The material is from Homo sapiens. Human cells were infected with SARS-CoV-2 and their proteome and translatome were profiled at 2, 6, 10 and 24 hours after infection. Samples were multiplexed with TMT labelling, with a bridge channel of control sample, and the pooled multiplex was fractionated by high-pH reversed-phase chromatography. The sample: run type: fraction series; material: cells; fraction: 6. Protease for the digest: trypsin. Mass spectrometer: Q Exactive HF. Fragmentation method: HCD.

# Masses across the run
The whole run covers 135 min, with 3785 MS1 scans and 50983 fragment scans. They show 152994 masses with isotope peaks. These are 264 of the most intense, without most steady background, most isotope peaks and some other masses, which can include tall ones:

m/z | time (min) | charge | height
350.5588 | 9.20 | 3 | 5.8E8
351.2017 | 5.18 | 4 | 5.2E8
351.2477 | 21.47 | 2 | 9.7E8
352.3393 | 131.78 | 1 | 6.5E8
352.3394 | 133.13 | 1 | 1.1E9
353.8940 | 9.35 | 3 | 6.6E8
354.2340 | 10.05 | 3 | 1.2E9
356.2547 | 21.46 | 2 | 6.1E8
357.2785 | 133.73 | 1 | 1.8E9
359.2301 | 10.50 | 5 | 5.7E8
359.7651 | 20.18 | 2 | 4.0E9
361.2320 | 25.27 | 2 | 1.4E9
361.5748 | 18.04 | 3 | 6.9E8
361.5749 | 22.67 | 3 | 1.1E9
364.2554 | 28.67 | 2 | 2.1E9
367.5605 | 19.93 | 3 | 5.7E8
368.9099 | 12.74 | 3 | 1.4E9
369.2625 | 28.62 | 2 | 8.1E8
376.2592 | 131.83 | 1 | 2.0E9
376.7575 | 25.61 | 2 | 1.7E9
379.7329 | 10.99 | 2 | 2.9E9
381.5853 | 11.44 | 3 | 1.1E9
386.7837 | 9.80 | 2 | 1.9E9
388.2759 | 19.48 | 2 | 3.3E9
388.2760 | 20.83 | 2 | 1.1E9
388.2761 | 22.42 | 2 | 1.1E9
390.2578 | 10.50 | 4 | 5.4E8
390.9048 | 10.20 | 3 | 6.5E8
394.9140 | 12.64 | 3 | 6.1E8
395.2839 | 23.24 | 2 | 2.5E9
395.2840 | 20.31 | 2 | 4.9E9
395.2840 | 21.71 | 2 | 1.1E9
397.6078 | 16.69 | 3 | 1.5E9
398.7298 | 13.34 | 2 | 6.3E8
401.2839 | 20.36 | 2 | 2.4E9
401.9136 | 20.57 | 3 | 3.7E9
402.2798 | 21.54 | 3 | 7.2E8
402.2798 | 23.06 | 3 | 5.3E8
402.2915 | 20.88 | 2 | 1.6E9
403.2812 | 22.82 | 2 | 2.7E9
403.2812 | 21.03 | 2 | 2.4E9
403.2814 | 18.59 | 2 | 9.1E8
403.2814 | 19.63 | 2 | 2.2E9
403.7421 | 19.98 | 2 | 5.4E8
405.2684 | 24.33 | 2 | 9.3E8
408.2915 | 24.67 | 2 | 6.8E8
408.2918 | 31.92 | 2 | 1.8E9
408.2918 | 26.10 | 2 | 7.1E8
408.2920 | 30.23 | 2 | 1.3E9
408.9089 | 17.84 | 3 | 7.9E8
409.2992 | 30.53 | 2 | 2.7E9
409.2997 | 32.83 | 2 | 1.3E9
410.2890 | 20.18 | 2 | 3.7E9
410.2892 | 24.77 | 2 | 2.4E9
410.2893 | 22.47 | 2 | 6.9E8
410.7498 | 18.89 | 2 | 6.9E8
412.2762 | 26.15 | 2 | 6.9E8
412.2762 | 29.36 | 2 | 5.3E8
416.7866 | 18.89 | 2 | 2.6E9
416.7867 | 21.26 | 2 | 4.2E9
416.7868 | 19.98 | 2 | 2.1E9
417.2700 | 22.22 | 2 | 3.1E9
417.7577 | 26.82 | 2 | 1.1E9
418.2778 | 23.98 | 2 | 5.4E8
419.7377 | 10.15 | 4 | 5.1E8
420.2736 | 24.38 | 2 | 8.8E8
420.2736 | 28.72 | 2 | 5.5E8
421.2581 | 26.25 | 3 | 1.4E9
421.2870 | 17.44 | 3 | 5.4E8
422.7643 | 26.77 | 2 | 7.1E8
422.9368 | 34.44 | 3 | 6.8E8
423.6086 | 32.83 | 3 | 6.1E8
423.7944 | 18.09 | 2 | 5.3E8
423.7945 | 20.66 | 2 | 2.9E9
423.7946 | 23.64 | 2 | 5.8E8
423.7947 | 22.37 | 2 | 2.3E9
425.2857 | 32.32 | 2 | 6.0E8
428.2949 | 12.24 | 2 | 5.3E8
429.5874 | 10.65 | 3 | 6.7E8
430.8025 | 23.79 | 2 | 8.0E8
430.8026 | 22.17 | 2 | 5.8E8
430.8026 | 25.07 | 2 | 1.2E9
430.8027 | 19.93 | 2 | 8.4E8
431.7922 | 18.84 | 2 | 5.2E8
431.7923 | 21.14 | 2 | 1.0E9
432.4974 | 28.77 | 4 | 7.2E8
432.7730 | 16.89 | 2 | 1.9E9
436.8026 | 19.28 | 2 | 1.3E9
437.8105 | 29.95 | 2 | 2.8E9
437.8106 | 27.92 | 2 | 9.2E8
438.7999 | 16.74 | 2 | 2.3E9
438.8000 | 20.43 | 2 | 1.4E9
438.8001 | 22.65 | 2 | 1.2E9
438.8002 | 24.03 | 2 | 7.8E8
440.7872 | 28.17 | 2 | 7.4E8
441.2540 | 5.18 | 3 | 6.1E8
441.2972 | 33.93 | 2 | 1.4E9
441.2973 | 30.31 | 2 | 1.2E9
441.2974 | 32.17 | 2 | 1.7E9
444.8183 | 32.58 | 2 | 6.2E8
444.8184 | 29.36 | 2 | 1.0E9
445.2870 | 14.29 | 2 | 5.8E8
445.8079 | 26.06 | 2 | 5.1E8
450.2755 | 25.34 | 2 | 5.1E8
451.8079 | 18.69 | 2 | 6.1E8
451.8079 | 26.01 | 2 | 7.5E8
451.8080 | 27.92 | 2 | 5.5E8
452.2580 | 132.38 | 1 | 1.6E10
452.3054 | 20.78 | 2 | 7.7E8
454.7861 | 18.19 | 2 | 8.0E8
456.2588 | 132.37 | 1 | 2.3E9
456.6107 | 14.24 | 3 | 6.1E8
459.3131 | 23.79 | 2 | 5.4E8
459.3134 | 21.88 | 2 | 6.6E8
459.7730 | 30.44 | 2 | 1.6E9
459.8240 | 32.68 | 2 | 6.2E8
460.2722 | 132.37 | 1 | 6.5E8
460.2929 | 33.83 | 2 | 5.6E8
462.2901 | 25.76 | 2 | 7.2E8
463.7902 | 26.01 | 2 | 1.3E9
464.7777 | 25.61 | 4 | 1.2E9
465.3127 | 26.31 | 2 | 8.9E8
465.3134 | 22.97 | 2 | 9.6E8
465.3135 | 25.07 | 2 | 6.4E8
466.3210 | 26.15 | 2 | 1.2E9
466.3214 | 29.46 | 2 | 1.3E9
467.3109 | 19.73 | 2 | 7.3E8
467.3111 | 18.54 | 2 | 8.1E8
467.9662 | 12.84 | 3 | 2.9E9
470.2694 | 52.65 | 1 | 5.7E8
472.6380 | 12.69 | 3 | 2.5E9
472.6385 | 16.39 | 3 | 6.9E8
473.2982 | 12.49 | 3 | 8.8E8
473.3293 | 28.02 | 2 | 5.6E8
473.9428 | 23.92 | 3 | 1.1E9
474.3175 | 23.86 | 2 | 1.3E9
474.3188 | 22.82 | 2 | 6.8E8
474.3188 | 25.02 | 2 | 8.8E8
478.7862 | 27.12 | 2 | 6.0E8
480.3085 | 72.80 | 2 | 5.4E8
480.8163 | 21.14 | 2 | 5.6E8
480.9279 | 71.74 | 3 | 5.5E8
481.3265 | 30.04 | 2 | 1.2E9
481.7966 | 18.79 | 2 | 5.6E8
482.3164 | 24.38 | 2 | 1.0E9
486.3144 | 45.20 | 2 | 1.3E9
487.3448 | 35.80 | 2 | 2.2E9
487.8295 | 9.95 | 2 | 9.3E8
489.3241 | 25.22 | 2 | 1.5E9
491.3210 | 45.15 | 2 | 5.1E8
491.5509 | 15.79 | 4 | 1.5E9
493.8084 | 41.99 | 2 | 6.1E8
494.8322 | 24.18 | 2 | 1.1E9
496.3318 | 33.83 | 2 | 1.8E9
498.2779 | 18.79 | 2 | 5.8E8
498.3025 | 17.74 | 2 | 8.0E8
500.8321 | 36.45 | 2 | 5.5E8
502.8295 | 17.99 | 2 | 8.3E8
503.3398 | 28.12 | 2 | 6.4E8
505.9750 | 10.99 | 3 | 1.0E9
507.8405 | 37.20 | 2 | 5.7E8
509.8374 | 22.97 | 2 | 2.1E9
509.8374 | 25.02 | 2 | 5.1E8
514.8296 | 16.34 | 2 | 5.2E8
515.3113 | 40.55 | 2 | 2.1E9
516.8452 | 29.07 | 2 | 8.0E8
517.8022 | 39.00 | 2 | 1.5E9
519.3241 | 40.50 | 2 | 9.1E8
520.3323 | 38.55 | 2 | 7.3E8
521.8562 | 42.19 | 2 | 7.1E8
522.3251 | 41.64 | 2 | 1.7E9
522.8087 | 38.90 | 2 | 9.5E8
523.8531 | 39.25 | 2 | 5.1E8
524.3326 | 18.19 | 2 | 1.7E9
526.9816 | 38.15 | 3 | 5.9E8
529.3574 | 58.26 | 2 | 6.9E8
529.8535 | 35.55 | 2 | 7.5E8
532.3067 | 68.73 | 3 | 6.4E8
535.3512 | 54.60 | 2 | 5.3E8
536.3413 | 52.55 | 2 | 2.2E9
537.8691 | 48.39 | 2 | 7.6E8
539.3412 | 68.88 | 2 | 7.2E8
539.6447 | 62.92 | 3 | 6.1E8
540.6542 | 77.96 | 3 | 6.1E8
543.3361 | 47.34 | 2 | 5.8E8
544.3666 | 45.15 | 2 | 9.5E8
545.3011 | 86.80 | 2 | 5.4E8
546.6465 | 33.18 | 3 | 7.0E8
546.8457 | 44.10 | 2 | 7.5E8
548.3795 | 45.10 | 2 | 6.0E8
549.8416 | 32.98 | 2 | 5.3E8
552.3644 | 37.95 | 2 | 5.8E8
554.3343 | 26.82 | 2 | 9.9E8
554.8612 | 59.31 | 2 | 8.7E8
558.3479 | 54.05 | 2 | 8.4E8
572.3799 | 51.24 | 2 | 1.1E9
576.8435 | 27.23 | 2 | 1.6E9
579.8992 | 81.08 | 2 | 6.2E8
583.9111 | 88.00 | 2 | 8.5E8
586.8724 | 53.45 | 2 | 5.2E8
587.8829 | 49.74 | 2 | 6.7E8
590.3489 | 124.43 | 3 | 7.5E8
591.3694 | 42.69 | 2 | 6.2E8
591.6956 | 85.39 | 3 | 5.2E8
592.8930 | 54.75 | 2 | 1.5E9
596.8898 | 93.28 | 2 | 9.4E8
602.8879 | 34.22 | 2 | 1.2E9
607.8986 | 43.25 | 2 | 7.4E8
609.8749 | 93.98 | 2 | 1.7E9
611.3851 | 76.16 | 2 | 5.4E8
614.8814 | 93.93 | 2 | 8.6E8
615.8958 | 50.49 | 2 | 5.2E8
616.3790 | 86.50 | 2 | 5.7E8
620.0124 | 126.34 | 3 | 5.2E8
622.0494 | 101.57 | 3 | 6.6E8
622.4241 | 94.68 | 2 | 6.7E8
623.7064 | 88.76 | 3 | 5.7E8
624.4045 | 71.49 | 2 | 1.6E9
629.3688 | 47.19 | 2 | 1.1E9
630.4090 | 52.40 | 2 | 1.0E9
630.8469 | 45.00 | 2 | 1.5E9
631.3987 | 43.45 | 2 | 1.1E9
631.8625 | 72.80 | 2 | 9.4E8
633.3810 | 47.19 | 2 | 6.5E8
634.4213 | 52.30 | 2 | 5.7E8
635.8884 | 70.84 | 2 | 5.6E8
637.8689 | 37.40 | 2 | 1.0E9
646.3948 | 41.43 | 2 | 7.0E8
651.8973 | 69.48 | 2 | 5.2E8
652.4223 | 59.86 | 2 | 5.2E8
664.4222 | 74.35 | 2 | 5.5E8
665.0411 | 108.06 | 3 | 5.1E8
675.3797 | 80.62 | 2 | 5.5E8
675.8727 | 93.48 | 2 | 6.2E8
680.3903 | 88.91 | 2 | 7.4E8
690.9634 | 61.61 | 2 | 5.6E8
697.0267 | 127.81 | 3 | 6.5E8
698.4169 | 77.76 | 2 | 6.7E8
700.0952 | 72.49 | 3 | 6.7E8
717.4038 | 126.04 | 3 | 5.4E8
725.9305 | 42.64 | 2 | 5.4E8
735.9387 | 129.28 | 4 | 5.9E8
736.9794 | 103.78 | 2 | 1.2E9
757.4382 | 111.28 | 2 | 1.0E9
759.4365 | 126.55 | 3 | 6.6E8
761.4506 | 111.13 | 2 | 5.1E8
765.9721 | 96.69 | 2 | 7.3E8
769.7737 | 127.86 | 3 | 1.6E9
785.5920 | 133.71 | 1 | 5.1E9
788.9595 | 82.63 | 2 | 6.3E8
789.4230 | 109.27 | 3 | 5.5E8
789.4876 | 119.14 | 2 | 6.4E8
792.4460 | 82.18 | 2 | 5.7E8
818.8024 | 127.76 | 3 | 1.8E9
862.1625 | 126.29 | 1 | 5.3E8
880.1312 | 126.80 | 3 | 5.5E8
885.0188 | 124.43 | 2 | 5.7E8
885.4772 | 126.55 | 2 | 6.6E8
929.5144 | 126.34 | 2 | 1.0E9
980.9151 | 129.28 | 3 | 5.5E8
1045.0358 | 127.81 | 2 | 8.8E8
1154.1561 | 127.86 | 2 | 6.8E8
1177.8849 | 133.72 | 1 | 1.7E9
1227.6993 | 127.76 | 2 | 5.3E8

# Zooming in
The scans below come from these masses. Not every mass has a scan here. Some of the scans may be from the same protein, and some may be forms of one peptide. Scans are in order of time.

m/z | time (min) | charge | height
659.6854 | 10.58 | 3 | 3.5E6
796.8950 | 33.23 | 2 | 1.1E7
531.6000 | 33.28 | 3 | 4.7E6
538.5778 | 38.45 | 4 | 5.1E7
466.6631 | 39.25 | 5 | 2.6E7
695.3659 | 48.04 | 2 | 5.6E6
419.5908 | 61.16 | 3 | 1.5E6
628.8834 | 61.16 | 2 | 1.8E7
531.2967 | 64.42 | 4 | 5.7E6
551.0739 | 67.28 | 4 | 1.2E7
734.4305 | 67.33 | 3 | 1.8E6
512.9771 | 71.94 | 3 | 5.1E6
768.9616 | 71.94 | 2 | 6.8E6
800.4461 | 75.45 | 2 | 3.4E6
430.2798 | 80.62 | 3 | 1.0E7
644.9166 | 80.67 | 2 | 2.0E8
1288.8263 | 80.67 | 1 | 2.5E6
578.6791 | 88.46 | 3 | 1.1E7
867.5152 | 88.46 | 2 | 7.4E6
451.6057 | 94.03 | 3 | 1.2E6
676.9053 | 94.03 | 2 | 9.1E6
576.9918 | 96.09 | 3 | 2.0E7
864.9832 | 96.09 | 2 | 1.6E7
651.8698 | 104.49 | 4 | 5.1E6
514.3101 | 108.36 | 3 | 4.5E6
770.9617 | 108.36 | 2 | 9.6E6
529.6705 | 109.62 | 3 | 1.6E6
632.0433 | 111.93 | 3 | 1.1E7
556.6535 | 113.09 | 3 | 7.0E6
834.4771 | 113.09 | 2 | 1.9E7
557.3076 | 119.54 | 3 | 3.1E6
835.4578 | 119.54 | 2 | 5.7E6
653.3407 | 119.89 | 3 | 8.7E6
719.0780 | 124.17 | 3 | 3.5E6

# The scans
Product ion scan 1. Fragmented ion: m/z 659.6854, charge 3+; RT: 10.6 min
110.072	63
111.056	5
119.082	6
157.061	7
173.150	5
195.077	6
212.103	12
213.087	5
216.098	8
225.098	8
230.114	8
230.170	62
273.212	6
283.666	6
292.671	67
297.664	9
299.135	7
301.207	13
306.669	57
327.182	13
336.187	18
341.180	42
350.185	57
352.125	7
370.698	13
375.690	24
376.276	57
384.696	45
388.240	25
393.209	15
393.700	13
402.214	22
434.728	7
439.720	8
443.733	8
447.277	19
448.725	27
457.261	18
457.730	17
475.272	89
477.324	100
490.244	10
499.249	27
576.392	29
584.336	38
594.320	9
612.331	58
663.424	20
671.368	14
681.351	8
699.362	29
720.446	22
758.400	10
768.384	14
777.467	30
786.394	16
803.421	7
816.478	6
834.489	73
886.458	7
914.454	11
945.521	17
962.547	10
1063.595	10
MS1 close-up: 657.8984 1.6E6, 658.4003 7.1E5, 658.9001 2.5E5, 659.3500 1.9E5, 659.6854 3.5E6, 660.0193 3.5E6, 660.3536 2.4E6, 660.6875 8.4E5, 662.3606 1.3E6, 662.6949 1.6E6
Ranking:
1) (+229.16)-ASSHSSQTQGGGSVTK(+229.16) 99%
Peak labels:
- y1, 376.276
- y2, 477.324
- y3, 576.392
- y4, 663.424
- y5, 720.446
- y6, 777.467
- y7, 834.489
- y8, 962.547
- y9, 1063.595
- b1, 301.207
- b2, 388.240
- b3, 475.272
- b4, 612.331
- b4(2+), 306.669
- b5, 699.362
- b5(2+), 350.185
- b6, 786.394
- b6(2+), 393.700
- b7, 914.454
- b7(2+), 457.730
- y7-H2O, 816.478
- y8-NH3, 945.521
- b3-H2O, 457.261
- b4-H2O, 594.320
- b4-H2O(2+), 297.664
- b5-H2O, 681.351
- b5-H2O(2+), 341.180
- b6-H2O, 768.384
- b6-H2O(2+), 384.696
- b7-H2O(2+), 448.725
- b8-H2O(2+), 499.249
- a1, 273.212
- a3, 447.277
- a4, 584.336
- a5, 671.368
- a6, 758.400
- a7, 886.458
- int QT-H2O, 212.103
- int SQ, 216.098
- int SH, 225.098
- int QT, 230.114
- imm. H, 110.072
- intact tag, 230.170

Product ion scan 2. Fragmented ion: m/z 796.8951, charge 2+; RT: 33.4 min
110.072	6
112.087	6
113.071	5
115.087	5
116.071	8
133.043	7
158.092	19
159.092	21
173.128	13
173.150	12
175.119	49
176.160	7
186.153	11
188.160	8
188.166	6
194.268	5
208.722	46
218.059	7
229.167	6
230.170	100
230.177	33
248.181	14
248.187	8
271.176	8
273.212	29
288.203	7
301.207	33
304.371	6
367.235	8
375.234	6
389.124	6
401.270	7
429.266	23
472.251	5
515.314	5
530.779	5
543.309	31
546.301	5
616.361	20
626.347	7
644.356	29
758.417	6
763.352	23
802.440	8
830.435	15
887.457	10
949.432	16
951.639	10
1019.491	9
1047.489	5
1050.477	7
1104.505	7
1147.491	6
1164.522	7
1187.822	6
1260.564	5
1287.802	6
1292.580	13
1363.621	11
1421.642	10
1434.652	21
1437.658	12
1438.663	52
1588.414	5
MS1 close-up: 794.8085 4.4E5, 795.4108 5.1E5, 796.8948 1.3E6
Ranking:
1) (+229.16)-AQNTWGC(+57.02)GNSLR 99%
Peak labels:
- y1, 175.119
- y2, 288.203
- y3, 375.234
- y5, 546.301
- y7, 763.352
- y8, 949.432
- y9, 1050.477
- y10, 1164.522
- y11, 1292.580
- b1, 301.207
- b2, 429.266
- b3, 543.309
- b4, 644.356
- b5, 830.435
- b6, 887.457
- b7, 1047.489
- b8, 1104.505
- y1-NH3, 158.092
- y2-NH3, 271.176
- y4-NH3, 472.251
- y10-NH3, 1147.491
- b4-H2O, 626.347
- a1, 273.212
- a2, 401.270
- a3, 515.314
- a4, 616.361
- a5, 802.440
- a7, 1019.491
- int GC(+57.02), 218.059
- int GC(+57.02)GN, 389.124
- imm. R-NH3, 112.087
- imm. C(cam), 133.043
- imm. W, 159.092
- intact tag, 230.170

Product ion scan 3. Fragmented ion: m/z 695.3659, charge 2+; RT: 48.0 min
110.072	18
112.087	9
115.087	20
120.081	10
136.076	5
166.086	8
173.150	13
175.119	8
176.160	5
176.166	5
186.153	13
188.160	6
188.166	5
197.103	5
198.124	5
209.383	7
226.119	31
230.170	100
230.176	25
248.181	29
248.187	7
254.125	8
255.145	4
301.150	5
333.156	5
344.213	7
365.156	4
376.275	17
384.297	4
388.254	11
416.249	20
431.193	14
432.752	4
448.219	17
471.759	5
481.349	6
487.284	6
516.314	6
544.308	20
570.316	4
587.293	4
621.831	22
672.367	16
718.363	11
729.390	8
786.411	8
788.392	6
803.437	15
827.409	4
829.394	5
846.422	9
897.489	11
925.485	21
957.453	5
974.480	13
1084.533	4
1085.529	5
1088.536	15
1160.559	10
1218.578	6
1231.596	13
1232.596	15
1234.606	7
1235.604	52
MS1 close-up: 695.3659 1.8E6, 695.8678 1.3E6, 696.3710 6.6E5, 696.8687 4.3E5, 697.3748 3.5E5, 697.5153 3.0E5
Ranking:
1) (+229.16)-WQQGGRPQGF 99%
Peak labels:
- y1, 166.086
- y4, 448.219
- y7, 718.363
- y8, 846.422
- y9, 974.480
- b1, 416.249
- b2, 544.308
- b3, 672.367
- b4, 729.390
- b5, 786.411
- b6(2+), 471.759
- y3-H2O, 333.156
- y4-NH3, 431.193
- y5-NH3, 587.293
- y8-NH3, 829.394
- y9-NH3, 957.453
- b6-NH3, 925.485
- a1, 388.254
- a2, 516.314
- imm. R-NH3, 112.087
- imm. F, 120.081
- intact tag, 230.170

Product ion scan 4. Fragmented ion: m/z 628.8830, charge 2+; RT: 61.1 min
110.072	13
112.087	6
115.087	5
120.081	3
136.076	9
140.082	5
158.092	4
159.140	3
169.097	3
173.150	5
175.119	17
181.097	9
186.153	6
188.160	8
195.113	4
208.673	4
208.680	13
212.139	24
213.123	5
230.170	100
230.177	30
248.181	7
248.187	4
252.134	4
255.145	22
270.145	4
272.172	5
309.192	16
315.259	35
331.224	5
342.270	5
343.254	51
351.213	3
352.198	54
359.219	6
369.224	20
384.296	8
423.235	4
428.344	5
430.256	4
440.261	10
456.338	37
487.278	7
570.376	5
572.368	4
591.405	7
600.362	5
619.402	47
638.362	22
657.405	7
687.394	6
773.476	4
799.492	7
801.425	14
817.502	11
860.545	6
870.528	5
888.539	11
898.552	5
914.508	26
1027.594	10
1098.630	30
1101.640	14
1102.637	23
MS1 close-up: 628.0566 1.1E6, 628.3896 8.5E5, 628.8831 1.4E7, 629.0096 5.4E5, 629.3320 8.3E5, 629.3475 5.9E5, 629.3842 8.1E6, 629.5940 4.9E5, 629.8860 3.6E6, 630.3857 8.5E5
Ranking:
1) (+229.16)-IIYPTAPPR 99%
Peak labels:
- y1, 175.119
- y2, 272.172
- y3, 369.224
- y4, 440.261
- y6, 638.362
- y7, 801.425
- y8, 914.508
- b1, 343.254
- b2, 456.338
- b3, 619.402
- b5, 817.502
- b6, 888.539
- y1-NH3, 158.092
- y2-NH3, 255.145
- y3-H2O, 351.213
- y3-NH3, 352.198
- y4-NH3, 423.235
- b5-H2O, 799.492
- b6-H2O, 870.528
- a1, 315.259
- a2, 428.344
- a3, 591.405
- a6, 860.545
- int AP, 169.097
- int PP, 195.113
- int PTA-H2O, 252.134
- int PTA, 270.145
- imm. R-NH3, 112.087
- imm. Y, 136.076
- intact tag, 230.170

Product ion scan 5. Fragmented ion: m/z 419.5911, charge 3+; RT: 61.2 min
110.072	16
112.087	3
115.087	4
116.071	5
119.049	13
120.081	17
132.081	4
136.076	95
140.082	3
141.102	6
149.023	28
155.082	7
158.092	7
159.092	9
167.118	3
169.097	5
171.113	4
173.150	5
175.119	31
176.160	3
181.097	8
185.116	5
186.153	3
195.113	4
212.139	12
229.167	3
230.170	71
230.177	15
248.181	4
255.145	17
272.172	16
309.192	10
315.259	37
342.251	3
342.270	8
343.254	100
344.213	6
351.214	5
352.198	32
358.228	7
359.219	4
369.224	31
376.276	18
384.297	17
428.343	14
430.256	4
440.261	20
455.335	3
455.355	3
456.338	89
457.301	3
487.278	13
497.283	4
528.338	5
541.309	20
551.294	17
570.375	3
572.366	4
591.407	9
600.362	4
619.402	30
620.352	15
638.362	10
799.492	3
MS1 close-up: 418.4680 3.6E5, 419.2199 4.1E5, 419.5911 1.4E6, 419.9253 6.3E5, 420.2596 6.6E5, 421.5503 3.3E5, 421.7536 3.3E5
The same neutral mass as scan 4, at another charge and at about the same time. Recurring here: that scan's b1, b2, b3, y1, y2, y3, y4 and y6.
Ranking:
1) (+229.16)-IIYPTAPPR 99%
Peak labels:
- y1, 175.119
- y2, 272.172
- y3, 369.224
- y3(2+), 185.116
- y4, 440.261
- y5, 541.309
- y6, 638.362
- b1, 343.254
- b2, 456.338
- b3, 619.402
- y1-NH3, 158.092
- y2-NH3, 255.145
- y3-H2O, 351.214
- y3-NH3, 352.198
- y6-H2O, 620.352
- b5-H2O, 799.492
- a1, 315.259
- a2, 428.343
- a3, 591.407
- int AP-CO, 141.102
- int PP-CO, 167.118
- int AP, 169.097
- int PP, 195.113
- imm. R-NH3, 112.087
- imm. Y, 136.076
- intact tag, 230.170

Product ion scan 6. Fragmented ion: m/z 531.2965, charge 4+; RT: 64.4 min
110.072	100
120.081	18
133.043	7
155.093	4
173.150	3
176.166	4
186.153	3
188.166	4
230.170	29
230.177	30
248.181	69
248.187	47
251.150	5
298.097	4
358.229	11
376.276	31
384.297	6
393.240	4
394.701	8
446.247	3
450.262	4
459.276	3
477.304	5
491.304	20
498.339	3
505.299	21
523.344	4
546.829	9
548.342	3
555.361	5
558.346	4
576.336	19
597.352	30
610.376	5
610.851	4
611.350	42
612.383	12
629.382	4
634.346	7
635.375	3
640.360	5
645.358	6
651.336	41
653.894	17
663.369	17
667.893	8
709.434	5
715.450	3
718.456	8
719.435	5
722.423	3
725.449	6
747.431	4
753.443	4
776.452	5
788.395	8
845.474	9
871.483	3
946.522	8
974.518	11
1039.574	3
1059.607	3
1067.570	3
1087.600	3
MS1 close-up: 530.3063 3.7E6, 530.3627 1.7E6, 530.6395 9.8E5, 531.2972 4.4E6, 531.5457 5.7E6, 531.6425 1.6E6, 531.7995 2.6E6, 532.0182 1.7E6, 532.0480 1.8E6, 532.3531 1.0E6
Ranking: no confident match

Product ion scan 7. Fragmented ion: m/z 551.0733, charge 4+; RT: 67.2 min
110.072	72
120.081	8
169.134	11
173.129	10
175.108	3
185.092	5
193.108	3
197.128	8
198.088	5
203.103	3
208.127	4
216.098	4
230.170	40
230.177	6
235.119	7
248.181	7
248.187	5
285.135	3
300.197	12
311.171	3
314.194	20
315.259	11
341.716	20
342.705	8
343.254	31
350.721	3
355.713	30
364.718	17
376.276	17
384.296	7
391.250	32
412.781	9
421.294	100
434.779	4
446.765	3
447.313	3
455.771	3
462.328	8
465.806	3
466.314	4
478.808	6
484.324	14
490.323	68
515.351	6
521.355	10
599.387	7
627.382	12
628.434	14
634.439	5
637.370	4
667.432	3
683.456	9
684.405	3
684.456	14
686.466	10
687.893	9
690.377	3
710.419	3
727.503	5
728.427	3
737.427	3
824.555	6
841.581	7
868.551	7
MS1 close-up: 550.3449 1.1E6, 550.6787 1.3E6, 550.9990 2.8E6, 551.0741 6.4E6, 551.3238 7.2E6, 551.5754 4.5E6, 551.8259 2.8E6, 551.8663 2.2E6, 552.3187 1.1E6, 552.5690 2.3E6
Ranking:
1) (+229.16)-IFHTVTTTDDPVIRK(+229.16) 99%
Peak labels:
- y1, 376.276
- y5, 841.581
- y5(2+), 421.294
- y6(2+), 478.808
- y9(2+), 637.370
- y10(2+), 687.893
- y11(2+), 737.427
- b1, 343.254
- b2, 490.323
- b3, 627.382
- b3(2+), 314.194
- b4, 728.427
- b4(2+), 364.718
- y2-NH3, 515.351
- y3-NH3, 628.434
- y4-NH3, 727.503
- y5-NH3, 824.555
- y5-NH3(2+), 412.781
- b4-H2O, 710.419
- b4-H2O(2+), 355.713
- b6-H2O(2+), 455.771
- a1, 315.259
- a2, 462.328
- a3, 599.387
- int PV-CO, 169.134
- int TT-CO, 175.108
- int TT-H2O, 185.092
- int PV, 197.128
- int TT, 203.103
- int FH, 285.135
- int PVIR, 466.314
- imm. H, 110.072
- imm. F, 120.081
- intact tag, 230.170

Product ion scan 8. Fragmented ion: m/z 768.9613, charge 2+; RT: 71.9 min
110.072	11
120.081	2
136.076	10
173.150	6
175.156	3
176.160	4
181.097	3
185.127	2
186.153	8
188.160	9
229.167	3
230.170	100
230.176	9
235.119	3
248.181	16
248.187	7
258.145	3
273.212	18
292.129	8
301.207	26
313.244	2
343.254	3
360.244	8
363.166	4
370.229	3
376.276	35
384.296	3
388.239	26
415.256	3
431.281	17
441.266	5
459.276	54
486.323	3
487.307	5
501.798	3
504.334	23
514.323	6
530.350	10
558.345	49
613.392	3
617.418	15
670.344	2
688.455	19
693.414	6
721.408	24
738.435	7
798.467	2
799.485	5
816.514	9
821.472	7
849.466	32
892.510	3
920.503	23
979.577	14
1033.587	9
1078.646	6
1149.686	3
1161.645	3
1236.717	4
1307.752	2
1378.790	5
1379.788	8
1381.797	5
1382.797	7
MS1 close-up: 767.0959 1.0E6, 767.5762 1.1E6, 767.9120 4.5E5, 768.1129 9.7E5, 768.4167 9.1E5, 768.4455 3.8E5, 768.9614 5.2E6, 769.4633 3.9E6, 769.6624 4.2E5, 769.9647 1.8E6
Ranking:
1) (+229.16)-ASAVYQALQK(+229.16) 99%
Peak labels:
- y1, 376.276
- y2, 504.334
- y3, 617.418
- y4, 688.455
- y5, 816.514
- y6, 979.577
- y7, 1078.646
- y8, 1149.686
- y9, 1236.717
- b1, 301.207
- b2, 388.239
- b3, 459.276
- b4, 558.345
- b5, 721.408
- b6, 849.466
- b7, 920.503
- b8, 1033.587
- b9, 1161.645
- y2-H2O, 486.323
- y2-NH3, 487.307
- y5-NH3, 799.485
- b2-H2O, 370.229
- b3-H2O, 441.266
- a1, 273.212
- a2, 360.244
- a3, 431.281
- a4, 530.350
- a5, 693.414
- a6, 821.472
- a7, 892.510
- int AL, 185.127
- int SAV, 258.145
- int YQ, 292.129
- int YQA, 363.166
- imm. Y, 136.076
- intact tag, 230.170

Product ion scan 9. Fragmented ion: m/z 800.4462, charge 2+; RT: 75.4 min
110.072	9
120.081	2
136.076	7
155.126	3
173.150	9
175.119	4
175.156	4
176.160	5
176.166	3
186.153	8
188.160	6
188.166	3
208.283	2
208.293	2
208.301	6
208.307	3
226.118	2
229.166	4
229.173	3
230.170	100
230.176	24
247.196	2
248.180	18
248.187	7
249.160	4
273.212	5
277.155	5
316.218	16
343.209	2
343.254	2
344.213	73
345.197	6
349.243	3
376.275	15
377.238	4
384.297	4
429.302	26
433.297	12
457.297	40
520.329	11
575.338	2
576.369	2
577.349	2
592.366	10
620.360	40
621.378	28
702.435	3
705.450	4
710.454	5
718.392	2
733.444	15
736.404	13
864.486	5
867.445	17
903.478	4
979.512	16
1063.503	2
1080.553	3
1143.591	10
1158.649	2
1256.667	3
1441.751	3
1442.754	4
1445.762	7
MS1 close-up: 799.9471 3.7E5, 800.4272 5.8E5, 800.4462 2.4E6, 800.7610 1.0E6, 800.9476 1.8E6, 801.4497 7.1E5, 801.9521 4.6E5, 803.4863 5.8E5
Ranking:
1) (+229.16)-NIYLMDTSGK(+229.16) 99%
Peak labels:
- y1, 376.275
- y2, 433.297
- y3, 520.329
- y4, 621.378
- y5, 736.404
- y6, 867.445
- y8, 1143.591
- y9, 1256.667
- b1, 344.213
- b2, 457.297
- b3, 620.360
- b4, 733.444
- b5, 864.486
- b6, 979.512
- b7, 1080.553
- y5-H2O, 718.392
- a1, 316.218
- a2, 429.302
- a3, 592.366
- a4, 705.450
- int IY-CO, 249.160
- int IY, 277.155
- imm. Y, 136.076
- intact tag, 230.170

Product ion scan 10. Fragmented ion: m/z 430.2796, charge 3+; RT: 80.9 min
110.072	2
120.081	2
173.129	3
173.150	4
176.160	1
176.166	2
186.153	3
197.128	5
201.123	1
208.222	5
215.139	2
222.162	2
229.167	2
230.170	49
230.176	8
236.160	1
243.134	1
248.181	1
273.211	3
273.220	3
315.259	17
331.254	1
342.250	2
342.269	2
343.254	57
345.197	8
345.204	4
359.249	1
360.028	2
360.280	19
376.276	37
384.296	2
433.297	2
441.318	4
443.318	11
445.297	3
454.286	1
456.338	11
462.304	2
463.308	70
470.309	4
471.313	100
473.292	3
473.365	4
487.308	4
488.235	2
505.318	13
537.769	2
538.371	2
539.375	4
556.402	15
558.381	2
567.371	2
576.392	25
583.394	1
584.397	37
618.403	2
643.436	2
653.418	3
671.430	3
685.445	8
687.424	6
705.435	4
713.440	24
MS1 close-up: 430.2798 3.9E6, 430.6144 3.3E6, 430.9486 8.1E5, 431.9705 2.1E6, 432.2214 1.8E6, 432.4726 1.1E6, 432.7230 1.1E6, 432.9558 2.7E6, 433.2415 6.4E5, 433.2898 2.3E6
Ranking:
1) (+229.16)-LQLELSK(+229.16) 99%
Peak labels:
- y1, 376.276
- y2, 463.308
- y3, 576.392
- y4, 705.435
- b1, 343.254
- b2, 471.313
- b3, 584.397
- b4, 713.440
- y1-NH3, 359.249
- y2-H2O, 445.297
- y3-H2O, 558.381
- y4-H2O, 687.424
- b2-NH3, 454.286
- b3-NH3, 567.371
- a1, 315.259
- a2, 443.318
- a3, 556.402
- a4, 685.445
- int LS-CO, 173.129
- int LS, 201.123
- int LE-CO, 215.139
- int LE, 243.134
- intact tag, 230.170

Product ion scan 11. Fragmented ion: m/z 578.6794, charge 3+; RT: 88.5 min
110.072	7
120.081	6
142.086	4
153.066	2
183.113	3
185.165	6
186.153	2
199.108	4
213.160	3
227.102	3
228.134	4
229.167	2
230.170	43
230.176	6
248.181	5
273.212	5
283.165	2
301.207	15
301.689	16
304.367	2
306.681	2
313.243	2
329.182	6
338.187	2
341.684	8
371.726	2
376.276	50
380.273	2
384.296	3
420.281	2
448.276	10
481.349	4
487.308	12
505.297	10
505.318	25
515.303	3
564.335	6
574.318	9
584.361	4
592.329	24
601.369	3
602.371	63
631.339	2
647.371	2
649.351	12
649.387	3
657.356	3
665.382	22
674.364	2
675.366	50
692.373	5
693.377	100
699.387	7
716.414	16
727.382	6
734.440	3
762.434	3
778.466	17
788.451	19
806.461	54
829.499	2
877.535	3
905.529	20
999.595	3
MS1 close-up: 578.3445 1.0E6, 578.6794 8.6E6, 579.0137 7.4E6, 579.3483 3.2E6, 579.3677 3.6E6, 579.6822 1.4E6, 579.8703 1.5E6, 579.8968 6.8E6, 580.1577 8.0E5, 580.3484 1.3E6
Ranking:
1) (+229.16)-AFGSTIVINPEK(+229.16) 99%
Peak labels:
- y1, 376.276
- y2, 505.318
- y3, 602.371
- y3(2+), 301.689
- y4, 716.414
- y5, 829.499
- b1, 301.207
- b2, 448.276
- b3, 505.297
- b4, 592.329
- b5, 693.377
- b6, 806.461
- b7, 905.529
- y2-H2O, 487.308
- y3-H2O, 584.361
- y4-NH3, 699.387
- b4-H2O, 574.318
- b5-H2O, 675.366
- b6-H2O, 788.451
- a1, 273.212
- a2, 420.281
- a4, 564.335
- a5, 665.382
- a6, 778.466
- a7, 877.535
- int IV-CO, 185.165
- int PE-CO, 199.108
- int IV, 213.160
- int PE, 227.102
- int IN, 228.134
- imm. F, 120.081
- intact tag, 230.170

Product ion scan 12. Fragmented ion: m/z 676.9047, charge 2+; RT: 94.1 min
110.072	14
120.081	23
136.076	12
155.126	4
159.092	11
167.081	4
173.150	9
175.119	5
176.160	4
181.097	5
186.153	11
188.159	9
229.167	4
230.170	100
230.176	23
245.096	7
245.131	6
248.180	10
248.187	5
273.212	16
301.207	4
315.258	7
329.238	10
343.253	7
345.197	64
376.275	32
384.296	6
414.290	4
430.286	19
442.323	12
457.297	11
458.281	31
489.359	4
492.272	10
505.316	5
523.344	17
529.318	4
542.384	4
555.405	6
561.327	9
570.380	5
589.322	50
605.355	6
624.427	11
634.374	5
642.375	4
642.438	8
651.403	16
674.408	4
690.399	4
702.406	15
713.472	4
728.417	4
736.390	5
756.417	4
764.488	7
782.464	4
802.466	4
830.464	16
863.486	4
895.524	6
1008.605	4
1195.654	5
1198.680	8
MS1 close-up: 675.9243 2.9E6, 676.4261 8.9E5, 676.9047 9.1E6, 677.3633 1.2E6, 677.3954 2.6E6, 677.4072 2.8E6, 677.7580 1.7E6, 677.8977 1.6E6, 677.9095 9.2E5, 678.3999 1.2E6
Ranking:
1) (+229.16)-DIMIQFK(+229.16) 99%
Peak labels:
- y1, 376.275
- y2, 523.344
- y3, 651.403
- y4, 764.488
- y5, 895.524
- y6, 1008.605
- b1, 345.197
- b2, 458.281
- b3, 589.322
- b4, 702.406
- b5, 830.464
- y3-NH3, 634.374
- a2, 430.286
- a3, 561.327
- a4, 674.408
- a5, 802.466
- int IM, 245.131
- imm. F, 120.081
- intact tag, 230.170

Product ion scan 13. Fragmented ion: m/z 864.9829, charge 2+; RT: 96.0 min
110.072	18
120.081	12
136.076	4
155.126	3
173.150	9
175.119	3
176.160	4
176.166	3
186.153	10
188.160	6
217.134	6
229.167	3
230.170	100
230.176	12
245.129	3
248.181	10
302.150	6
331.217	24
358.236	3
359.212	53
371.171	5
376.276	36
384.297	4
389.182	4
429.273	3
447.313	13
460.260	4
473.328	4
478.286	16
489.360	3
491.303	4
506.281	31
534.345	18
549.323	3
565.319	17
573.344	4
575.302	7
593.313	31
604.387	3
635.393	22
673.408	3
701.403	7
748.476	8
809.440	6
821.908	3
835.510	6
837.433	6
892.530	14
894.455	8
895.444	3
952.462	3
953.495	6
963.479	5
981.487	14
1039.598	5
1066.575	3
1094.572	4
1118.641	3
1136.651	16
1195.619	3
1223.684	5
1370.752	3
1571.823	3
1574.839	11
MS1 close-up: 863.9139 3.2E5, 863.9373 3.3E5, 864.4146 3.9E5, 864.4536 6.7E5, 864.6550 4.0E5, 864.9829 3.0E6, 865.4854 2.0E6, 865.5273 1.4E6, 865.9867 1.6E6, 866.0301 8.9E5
Ranking:
1) (+229.16)-EFSPFGSITSAK(+229.16) 99%
Peak labels:
- y1, 376.276
- y2, 447.313
- y3, 534.345
- y4, 635.393
- y5, 748.476
- y6, 835.510
- y7, 892.530
- y8, 1039.598
- y9, 1136.651
- y10, 1223.684
- y11, 1370.752
- b1, 359.212
- b2, 506.281
- b3, 593.313
- b5, 837.433
- b6, 894.455
- b7, 981.487
- b8, 1094.572
- b9, 1195.619
- y9-H2O, 1118.641
- b3-H2O, 575.302
- b7-H2O, 963.479
- a1, 331.217
- a2, 478.286
- a3, 565.319
- a5, 809.440
- a7, 953.495
- a8, 1066.575
- int PF-CO, 217.134
- int PF, 245.129
- int PFG, 302.150
- int SPFG, 389.182
- imm. F, 120.081
- intact tag, 230.170

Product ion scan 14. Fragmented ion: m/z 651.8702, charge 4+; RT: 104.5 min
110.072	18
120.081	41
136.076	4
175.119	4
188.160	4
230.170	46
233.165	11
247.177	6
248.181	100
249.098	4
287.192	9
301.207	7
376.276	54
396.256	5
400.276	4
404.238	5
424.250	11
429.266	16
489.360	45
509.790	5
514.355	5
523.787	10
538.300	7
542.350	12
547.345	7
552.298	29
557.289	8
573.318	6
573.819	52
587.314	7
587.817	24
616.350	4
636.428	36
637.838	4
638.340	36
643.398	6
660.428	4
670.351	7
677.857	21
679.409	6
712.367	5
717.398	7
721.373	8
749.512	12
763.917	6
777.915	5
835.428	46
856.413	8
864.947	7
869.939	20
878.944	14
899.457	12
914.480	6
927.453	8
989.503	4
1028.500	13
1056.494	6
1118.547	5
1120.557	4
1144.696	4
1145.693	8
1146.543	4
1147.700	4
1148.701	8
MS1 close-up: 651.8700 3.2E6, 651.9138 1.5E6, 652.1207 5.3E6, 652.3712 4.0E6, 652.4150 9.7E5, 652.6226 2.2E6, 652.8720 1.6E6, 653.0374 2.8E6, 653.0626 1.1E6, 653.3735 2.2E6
Ranking:
1) (+229.16)-AQIHQFREDSLDSVLFLK(+229.16) 99%
Peak labels:
- y1, 376.276
- y2, 489.360
- y3, 636.428
- y4, 749.512
- b1, 301.207
- b2, 429.266
- b3, 542.350
- b4, 679.409
- b5(2+), 404.238
- b9(2+), 677.857
- b10(2+), 721.373
- b11(2+), 777.915
- b12(2+), 835.428
- b12(3+), 557.289
- b13(2+), 878.944
- b10-H2O(2+), 712.367
- b13-H2O(2+), 869.939
- a3, 514.355
- imm. H, 110.072
- imm. F, 120.081
- intact tag, 230.170

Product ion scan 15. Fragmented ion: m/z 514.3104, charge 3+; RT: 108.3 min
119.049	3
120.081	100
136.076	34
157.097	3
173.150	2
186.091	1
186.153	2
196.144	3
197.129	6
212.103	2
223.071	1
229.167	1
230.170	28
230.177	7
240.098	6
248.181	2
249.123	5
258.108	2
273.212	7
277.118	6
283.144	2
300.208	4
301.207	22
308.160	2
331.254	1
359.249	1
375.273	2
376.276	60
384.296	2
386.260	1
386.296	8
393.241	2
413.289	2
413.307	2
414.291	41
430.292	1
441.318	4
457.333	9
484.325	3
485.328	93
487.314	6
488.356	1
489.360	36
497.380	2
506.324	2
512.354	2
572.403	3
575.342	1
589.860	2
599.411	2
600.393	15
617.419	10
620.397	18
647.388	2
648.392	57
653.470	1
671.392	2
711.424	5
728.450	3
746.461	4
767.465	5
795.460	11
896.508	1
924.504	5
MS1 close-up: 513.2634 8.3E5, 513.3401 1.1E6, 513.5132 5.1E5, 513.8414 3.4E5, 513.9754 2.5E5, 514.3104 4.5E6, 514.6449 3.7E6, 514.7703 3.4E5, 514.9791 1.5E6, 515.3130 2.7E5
Ranking:
1) (+229.16)-ALAYFEQLK(+229.16) 99%
Peak labels:
- y1, 376.276
- y2, 489.360
- y3, 617.419
- y4, 746.461
- b1, 301.207
- b2, 414.291
- b3, 485.328
- b4, 648.392
- b5, 795.460
- b6, 924.504
- y1-NH3, 359.249
- y3-H2O, 599.411
- y3-NH3, 600.393
- y4-H2O, 728.450
- a1, 273.212
- a2, 386.296
- a3, 457.333
- a4, 620.397
- a5, 767.465
- a6, 896.508
- int EQ-H2O, 240.098
- int FE-CO, 249.123
- int EQ, 258.108
- int FE, 277.118
- imm. F, 120.081
- imm. Y, 136.076
- intact tag, 230.170

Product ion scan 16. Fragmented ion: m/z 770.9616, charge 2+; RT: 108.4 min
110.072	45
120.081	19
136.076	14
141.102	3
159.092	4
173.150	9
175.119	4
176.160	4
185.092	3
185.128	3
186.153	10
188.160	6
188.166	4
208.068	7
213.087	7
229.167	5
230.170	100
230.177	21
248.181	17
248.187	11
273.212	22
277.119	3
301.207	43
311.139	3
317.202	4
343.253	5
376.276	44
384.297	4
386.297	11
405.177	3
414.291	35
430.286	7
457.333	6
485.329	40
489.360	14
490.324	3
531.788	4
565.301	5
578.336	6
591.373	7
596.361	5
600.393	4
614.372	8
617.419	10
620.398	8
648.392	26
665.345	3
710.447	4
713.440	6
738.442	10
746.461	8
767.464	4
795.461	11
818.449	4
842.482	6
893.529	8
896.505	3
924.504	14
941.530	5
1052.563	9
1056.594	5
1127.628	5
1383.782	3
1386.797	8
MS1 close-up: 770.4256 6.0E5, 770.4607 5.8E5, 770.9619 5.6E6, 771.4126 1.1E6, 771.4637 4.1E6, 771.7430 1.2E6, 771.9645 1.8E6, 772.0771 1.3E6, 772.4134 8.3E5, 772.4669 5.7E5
The same neutral mass as scan 15, at another charge and at about the same time. The peaks in common include scan 15's b3, b4, b5, b6, y1, y2, y3 and y4.
Ranking:
1) (+229.16)-ALAYFEQLK(+229.16) 99%
Peak labels:
- y1, 376.276
- y2, 489.360
- y3, 617.419
- y4, 746.461
- y5, 893.529
- y6, 1056.594
- y7, 1127.628
- b1, 301.207
- b2, 414.291
- b3, 485.329
- b4, 648.392
- b5, 795.461
- b6, 924.504
- b7, 1052.563
- y3-NH3, 600.393
- a1, 273.212
- a2, 386.297
- a3, 457.333
- a4, 620.398
- a5, 767.464
- a6, 896.505
- int LA, 185.128
- int FE, 277.119
- int YF, 311.139
- int FEQ, 405.177
- imm. F, 120.081
- imm. Y, 136.076
- intact tag, 230.170

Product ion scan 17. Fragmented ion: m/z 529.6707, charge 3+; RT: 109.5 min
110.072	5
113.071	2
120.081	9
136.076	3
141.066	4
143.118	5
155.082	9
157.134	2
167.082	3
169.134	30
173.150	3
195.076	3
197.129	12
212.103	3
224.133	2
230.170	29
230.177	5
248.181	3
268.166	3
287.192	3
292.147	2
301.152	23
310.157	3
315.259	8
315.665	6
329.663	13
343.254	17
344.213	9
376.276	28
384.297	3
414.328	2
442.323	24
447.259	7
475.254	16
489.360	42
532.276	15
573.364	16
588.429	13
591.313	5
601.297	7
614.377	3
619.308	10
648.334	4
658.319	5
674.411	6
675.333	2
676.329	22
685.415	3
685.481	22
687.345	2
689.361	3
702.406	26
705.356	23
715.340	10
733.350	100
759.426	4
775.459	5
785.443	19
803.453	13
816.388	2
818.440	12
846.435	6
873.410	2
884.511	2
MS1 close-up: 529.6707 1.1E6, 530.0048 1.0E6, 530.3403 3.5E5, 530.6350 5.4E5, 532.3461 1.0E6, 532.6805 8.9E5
Ranking:
1) (+229.16)-IVMETVPVLK(+229.16) 99%
Peak labels:
- y1, 376.276
- y2, 489.360
- y3, 588.429
- y4, 685.481
- b1, 343.254
- b2, 442.323
- b3, 573.364
- b4, 702.406
- b5, 803.453
- b5-H2O, 785.443
- b6-H2O, 884.511
- a1, 315.259
- a2, 414.328
- a4, 674.411
- a5, 775.459
- intact tag, 230.170

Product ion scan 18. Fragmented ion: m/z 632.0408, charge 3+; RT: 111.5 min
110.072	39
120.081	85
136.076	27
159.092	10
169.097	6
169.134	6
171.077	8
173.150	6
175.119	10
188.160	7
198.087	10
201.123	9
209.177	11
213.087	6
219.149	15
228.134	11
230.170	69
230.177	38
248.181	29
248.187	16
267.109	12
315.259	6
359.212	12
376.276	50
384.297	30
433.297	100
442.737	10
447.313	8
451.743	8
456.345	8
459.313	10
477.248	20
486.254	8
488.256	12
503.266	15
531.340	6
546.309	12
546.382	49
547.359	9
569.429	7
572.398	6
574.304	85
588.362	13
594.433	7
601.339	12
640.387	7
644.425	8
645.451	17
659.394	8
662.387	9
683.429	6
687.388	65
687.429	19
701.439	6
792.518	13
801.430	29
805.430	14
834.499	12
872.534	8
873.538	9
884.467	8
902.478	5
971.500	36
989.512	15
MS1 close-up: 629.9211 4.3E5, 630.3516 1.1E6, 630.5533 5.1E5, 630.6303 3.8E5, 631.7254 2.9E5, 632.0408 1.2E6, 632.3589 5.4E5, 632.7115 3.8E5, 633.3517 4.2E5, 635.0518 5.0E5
Ranking:
1) (+229.16)-ESGAINTSLFVLGK(+229.16) 99%
Peak labels:
- y1, 376.276
- y2, 433.297
- y3, 546.382
- y4, 645.451
- y5, 792.518
- b1, 359.212
- b3, 503.266
- b4, 574.304
- b5, 687.388
- b6, 801.430
- b7, 902.478
- b8, 989.512
- b7-H2O, 884.467
- b8-H2O, 971.500
- a4, 546.309
- a5, 659.394
- int SL, 201.123
- int IN, 228.134
- imm. F, 120.081
- intact tag, 230.170

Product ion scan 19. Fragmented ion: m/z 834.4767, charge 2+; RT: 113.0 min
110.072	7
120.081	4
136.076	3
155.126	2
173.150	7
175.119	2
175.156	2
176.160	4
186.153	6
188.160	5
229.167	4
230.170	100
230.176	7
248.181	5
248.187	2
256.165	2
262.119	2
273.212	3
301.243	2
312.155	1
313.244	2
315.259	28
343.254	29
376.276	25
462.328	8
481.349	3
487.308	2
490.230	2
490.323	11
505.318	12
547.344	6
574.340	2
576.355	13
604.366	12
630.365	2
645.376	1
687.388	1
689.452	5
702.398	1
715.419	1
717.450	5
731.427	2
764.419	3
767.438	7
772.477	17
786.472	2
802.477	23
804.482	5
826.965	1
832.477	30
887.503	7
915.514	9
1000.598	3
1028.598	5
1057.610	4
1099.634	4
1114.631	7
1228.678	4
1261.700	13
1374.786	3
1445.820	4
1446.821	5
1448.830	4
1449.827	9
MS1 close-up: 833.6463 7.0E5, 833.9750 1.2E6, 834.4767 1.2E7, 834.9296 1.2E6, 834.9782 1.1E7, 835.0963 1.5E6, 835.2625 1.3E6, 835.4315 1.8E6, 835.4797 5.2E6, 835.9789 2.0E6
Ranking:
1) (+229.16)-IFGGLDM(+15.99)LAEK(+229.16) 99%
Peak labels:
- y1, 376.276
- y2, 505.318
- y3, 576.355
- b1, 343.254
- b2, 490.323
- b3, 547.344
- b4, 604.366
- b5, 717.450
- b6, 832.477
- y2-H2O, 487.308
- y5-CH4SO, 772.477
- y6-CH4SO, 887.503
- y8-CH4SO, 1057.610
- y9-CH4SO, 1114.631
- y10-CH4SO, 1261.700
- b7-CH4SO, 915.514
- b8-CH4SO, 1028.598
- b9-CH4SO, 1099.634
- b10-CH4SO, 1228.678
- a1, 315.259
- a2, 462.328
- a5, 689.452
- a6, 804.482
- precursor-CH4SO(2+), 802.477
- int FGG, 262.119
- imm. F, 120.081
- intact tag, 230.170

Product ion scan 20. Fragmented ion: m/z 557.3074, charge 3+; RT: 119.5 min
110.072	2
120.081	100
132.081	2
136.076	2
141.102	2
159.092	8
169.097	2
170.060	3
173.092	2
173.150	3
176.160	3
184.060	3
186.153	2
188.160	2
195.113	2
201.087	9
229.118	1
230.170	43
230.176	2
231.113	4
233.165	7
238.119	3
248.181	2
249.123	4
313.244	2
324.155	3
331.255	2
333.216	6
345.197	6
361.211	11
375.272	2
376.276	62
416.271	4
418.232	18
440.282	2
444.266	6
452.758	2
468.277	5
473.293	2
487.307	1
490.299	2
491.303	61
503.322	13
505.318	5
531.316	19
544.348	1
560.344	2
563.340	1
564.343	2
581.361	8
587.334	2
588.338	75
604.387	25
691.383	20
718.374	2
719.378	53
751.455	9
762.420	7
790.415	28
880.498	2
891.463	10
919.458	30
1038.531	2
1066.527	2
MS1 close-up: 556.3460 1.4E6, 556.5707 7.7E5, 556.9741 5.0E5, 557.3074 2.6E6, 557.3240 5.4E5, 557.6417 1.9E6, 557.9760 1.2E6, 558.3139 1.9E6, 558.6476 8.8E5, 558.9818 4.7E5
Ranking:
1) (+229.16)-MGIGMAEFLDK(+229.16) 99%
Peak labels:
- y1, 376.276
- y2, 491.303
- y3, 604.387
- y4, 751.455
- y5, 880.498
- b1, 361.211
- b2, 418.232
- b3, 531.316
- b4, 588.338
- b5, 719.378
- b6, 790.415
- b7, 919.458
- b8, 1066.527
- y2-H2O, 473.293
- a1, 333.216
- a3, 503.322
- a4, 560.344
- a5, 691.383
- a6, 762.420
- a7, 891.463
- a8, 1038.531
- int AE-CO, 173.092
- int AE, 201.087
- int LD, 229.118
- imm. F, 120.081
- intact tag, 230.170

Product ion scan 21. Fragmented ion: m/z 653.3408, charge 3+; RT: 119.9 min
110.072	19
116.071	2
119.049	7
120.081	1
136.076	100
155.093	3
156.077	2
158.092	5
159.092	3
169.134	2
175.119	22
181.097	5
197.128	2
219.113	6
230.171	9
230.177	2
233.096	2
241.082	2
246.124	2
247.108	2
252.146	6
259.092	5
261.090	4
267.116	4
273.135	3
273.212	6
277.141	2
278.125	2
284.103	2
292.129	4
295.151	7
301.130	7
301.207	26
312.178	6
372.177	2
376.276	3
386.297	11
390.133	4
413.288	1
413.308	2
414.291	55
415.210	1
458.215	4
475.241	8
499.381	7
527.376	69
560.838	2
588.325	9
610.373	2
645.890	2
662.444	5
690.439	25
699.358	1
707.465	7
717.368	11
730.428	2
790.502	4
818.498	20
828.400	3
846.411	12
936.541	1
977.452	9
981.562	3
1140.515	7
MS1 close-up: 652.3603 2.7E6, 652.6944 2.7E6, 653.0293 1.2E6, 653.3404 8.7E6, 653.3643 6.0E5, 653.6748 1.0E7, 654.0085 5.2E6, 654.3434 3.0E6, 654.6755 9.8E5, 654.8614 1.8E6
Ranking:
1) (+229.16)-AIIYQYMEEIYHR 99%
Peak labels:
- y1, 175.119
- y2, 312.178
- y3, 475.241
- y4, 588.325
- y5, 717.368
- y6, 846.411
- y7, 977.452
- y8, 1140.515
- b1, 301.207
- b2, 414.291
- b3, 527.376
- b4, 690.439
- b5, 818.498
- b6, 981.562
- y1-NH3, 158.092
- y2-NH3, 295.151
- y3-NH3, 458.215
- y5-H2O, 699.358
- y6-H2O, 828.400
- a1, 273.212
- a2, 386.297
- a3, 499.381
- a4, 662.444
- a5, 790.502
- int ME-CO, 233.096
- int EE-H2O, 241.082
- int EE, 259.092
- int ME, 261.090
- int YH-CO, 273.135
- int YQ, 292.129
- int YH, 301.130
- int EEI, 372.177
- int MEE, 390.133
- imm. H, 110.072
- imm. Y, 136.076
- intact tag, 230.171

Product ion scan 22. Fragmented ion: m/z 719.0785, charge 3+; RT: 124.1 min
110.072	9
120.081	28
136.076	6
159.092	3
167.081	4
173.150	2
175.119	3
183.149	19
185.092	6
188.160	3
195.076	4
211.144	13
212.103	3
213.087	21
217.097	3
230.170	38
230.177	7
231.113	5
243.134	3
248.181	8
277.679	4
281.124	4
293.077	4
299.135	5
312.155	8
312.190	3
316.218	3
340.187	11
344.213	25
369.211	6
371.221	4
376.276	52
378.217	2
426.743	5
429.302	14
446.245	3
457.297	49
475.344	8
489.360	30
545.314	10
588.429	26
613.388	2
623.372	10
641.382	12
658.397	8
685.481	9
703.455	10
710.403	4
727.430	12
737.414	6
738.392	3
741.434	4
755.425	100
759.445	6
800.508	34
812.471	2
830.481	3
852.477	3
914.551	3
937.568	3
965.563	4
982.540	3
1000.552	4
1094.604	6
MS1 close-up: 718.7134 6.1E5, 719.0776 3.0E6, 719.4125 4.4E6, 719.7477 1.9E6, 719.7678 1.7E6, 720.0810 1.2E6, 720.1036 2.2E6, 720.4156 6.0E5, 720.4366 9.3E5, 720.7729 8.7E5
Ranking:
1) (+229.16)-NLPSNPLEFNPDVLK(+229.16) 99%
Peak labels:
- y1, 376.276
- y2, 489.360
- y3, 588.429
- y4, 703.455
- y5, 800.508
- y6, 914.551
- b1, 344.213
- b2, 457.297
- b4, 641.382
- b5, 755.425
- b6, 852.477
- b7, 965.563
- b8, 1094.604
- b4-H2O, 623.372
- b5-H2O, 737.414
- b5-NH3, 738.392
- a1, 316.218
- a2, 429.302
- a4, 613.388
- a5, 727.430
- a7, 937.568
- int PS-H2O, 167.081
- int LP-CO, 183.149
- int PS, 185.092
- int LP, 211.144
- int NP, 212.103
- int PD, 213.087
- int LE, 243.134
- int PSN-H2O, 281.124
- int PSN, 299.135
- int PDV, 312.155
- int PLE, 340.187
- imm. F, 120.081
- intact tag, 230.170
Apparently also in the isolation window: (+229.16)-ESVLTATSILNNPIVK(+229.16)/3 at m/z 719.77, with b2 446.245, y2 475.344, b3 545.314, b4 658.397, y4 685.481, b5 759.445, b6 830.481

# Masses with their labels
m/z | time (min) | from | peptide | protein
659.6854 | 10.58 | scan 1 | (+229.16)-ASSHSSQTQGGGSVTK(+229.16) | LMNA
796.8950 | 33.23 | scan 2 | (+229.16)-AQNTWGC(+57.02)GNSLR | LMNA
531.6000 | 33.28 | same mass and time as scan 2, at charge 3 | (+229.16)-AQNTWGC(+57.02)GNSLR | LMNA
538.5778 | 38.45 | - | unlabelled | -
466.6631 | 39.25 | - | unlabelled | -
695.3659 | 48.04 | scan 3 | (+229.16)-WQQGGRPQGF | PABPC4
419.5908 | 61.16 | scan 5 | (+229.16)-IIYPTAPPR | LYPLAL1
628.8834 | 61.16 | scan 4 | (+229.16)-IIYPTAPPR | LYPLAL1
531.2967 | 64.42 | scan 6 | unlabelled | -
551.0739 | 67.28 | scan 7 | (+229.16)-IFHTVTTTDDPVIRK(+229.16) | EIF3D
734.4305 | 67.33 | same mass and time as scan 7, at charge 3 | (+229.16)-IFHTVTTTDDPVIRK(+229.16) | EIF3D
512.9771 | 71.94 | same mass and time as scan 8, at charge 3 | (+229.16)-ASAVYQALQK(+229.16) | LYPLAL1
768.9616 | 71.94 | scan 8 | (+229.16)-ASAVYQALQK(+229.16) | LYPLAL1
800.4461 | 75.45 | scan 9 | (+229.16)-NIYLMDTSGK(+229.16) | RPA1
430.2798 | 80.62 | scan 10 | (+229.16)-LQLELSK(+229.16) | LMNA (or a close relative)
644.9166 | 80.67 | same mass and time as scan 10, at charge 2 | (+229.16)-LQLELSK(+229.16) | LMNA (or a close relative)
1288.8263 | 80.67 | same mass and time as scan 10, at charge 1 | (+229.16)-LQLELSK(+229.16) | LMNA (or a close relative)
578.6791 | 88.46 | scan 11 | (+229.16)-AFGSTIVINPEK(+229.16) | CUL4B
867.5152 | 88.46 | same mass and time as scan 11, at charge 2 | (+229.16)-AFGSTIVINPEK(+229.16) | CUL4B
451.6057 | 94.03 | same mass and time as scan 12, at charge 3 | (+229.16)-DIMIQFK(+229.16) | CUL4B
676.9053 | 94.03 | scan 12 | (+229.16)-DIMIQFK(+229.16) | CUL4B
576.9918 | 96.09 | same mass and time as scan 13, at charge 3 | (+229.16)-EFSPFGSITSAK(+229.16) | PABPC4
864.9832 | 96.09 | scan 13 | (+229.16)-EFSPFGSITSAK(+229.16) | PABPC4
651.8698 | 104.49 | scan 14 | (+229.16)-AQIHQFREDSLDSVLFLK(+229.16) | CUL4B
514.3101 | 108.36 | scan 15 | (+229.16)-ALAYFEQLK(+229.16) | XPOT
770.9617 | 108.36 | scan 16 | (+229.16)-ALAYFEQLK(+229.16) | XPOT
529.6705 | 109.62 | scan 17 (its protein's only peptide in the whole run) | (+229.16)-IVMETVPVLK(+229.16) | IKBKG (rests on one peptide)
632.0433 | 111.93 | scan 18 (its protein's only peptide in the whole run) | (+229.16)-ESGAINTSLFVLGK(+229.16) | KIF22 (rests on one peptide)
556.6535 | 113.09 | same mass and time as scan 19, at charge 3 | (+229.16)-IFGGLDM(+15.99)LAEK(+229.16) | ANP32B
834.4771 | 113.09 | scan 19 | (+229.16)-IFGGLDM(+15.99)LAEK(+229.16) | ANP32B
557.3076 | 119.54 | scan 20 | (+229.16)-MGIGMAEFLDK(+229.16) | FDFT1
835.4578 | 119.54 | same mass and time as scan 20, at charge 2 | (+229.16)-MGIGMAEFLDK(+229.16) | FDFT1
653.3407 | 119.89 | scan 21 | (+229.16)-AIIYQYMEEIYHR | FDFT1
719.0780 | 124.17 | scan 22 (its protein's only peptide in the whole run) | (+229.16)-NLPSNPLEFNPDVLK(+229.16) | ESYT2 (rests on one peptide)

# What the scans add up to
- Scans 1, 2 and 10: 3 peptides of Prelamin-A/C (LMNA, P02545). These scans cover residues 102-108, 402-417 and 516-527 of its 664 residues. 1 of the peptides could also come from a close relative.
- Scans 3 and 13: 2 peptides of Polyadenylate-binding protein 4 (PABPC4, Q13310). These scans cover residues 313-324 and 437-446 of its 644 residues.
- Scans 4, 5 and 8: 2 peptides of Lysophospholipase-like protein 1 (LYPLAL1, Q5VWZ2). These scans cover residues 56-64 and 154-163 of its 237 residues.
- Scans 11, 12 and 14: 3 peptides of Cullin-4B (CUL4B, Q13620). These scans cover residues 270-287, 500-511 and 657-663 of its 913 residues.
- Scans 20 and 21: 2 peptides of Squalene synthase (FDFT1, P37268). These scans cover residues 150-160 and 336-348 of its 417 residues.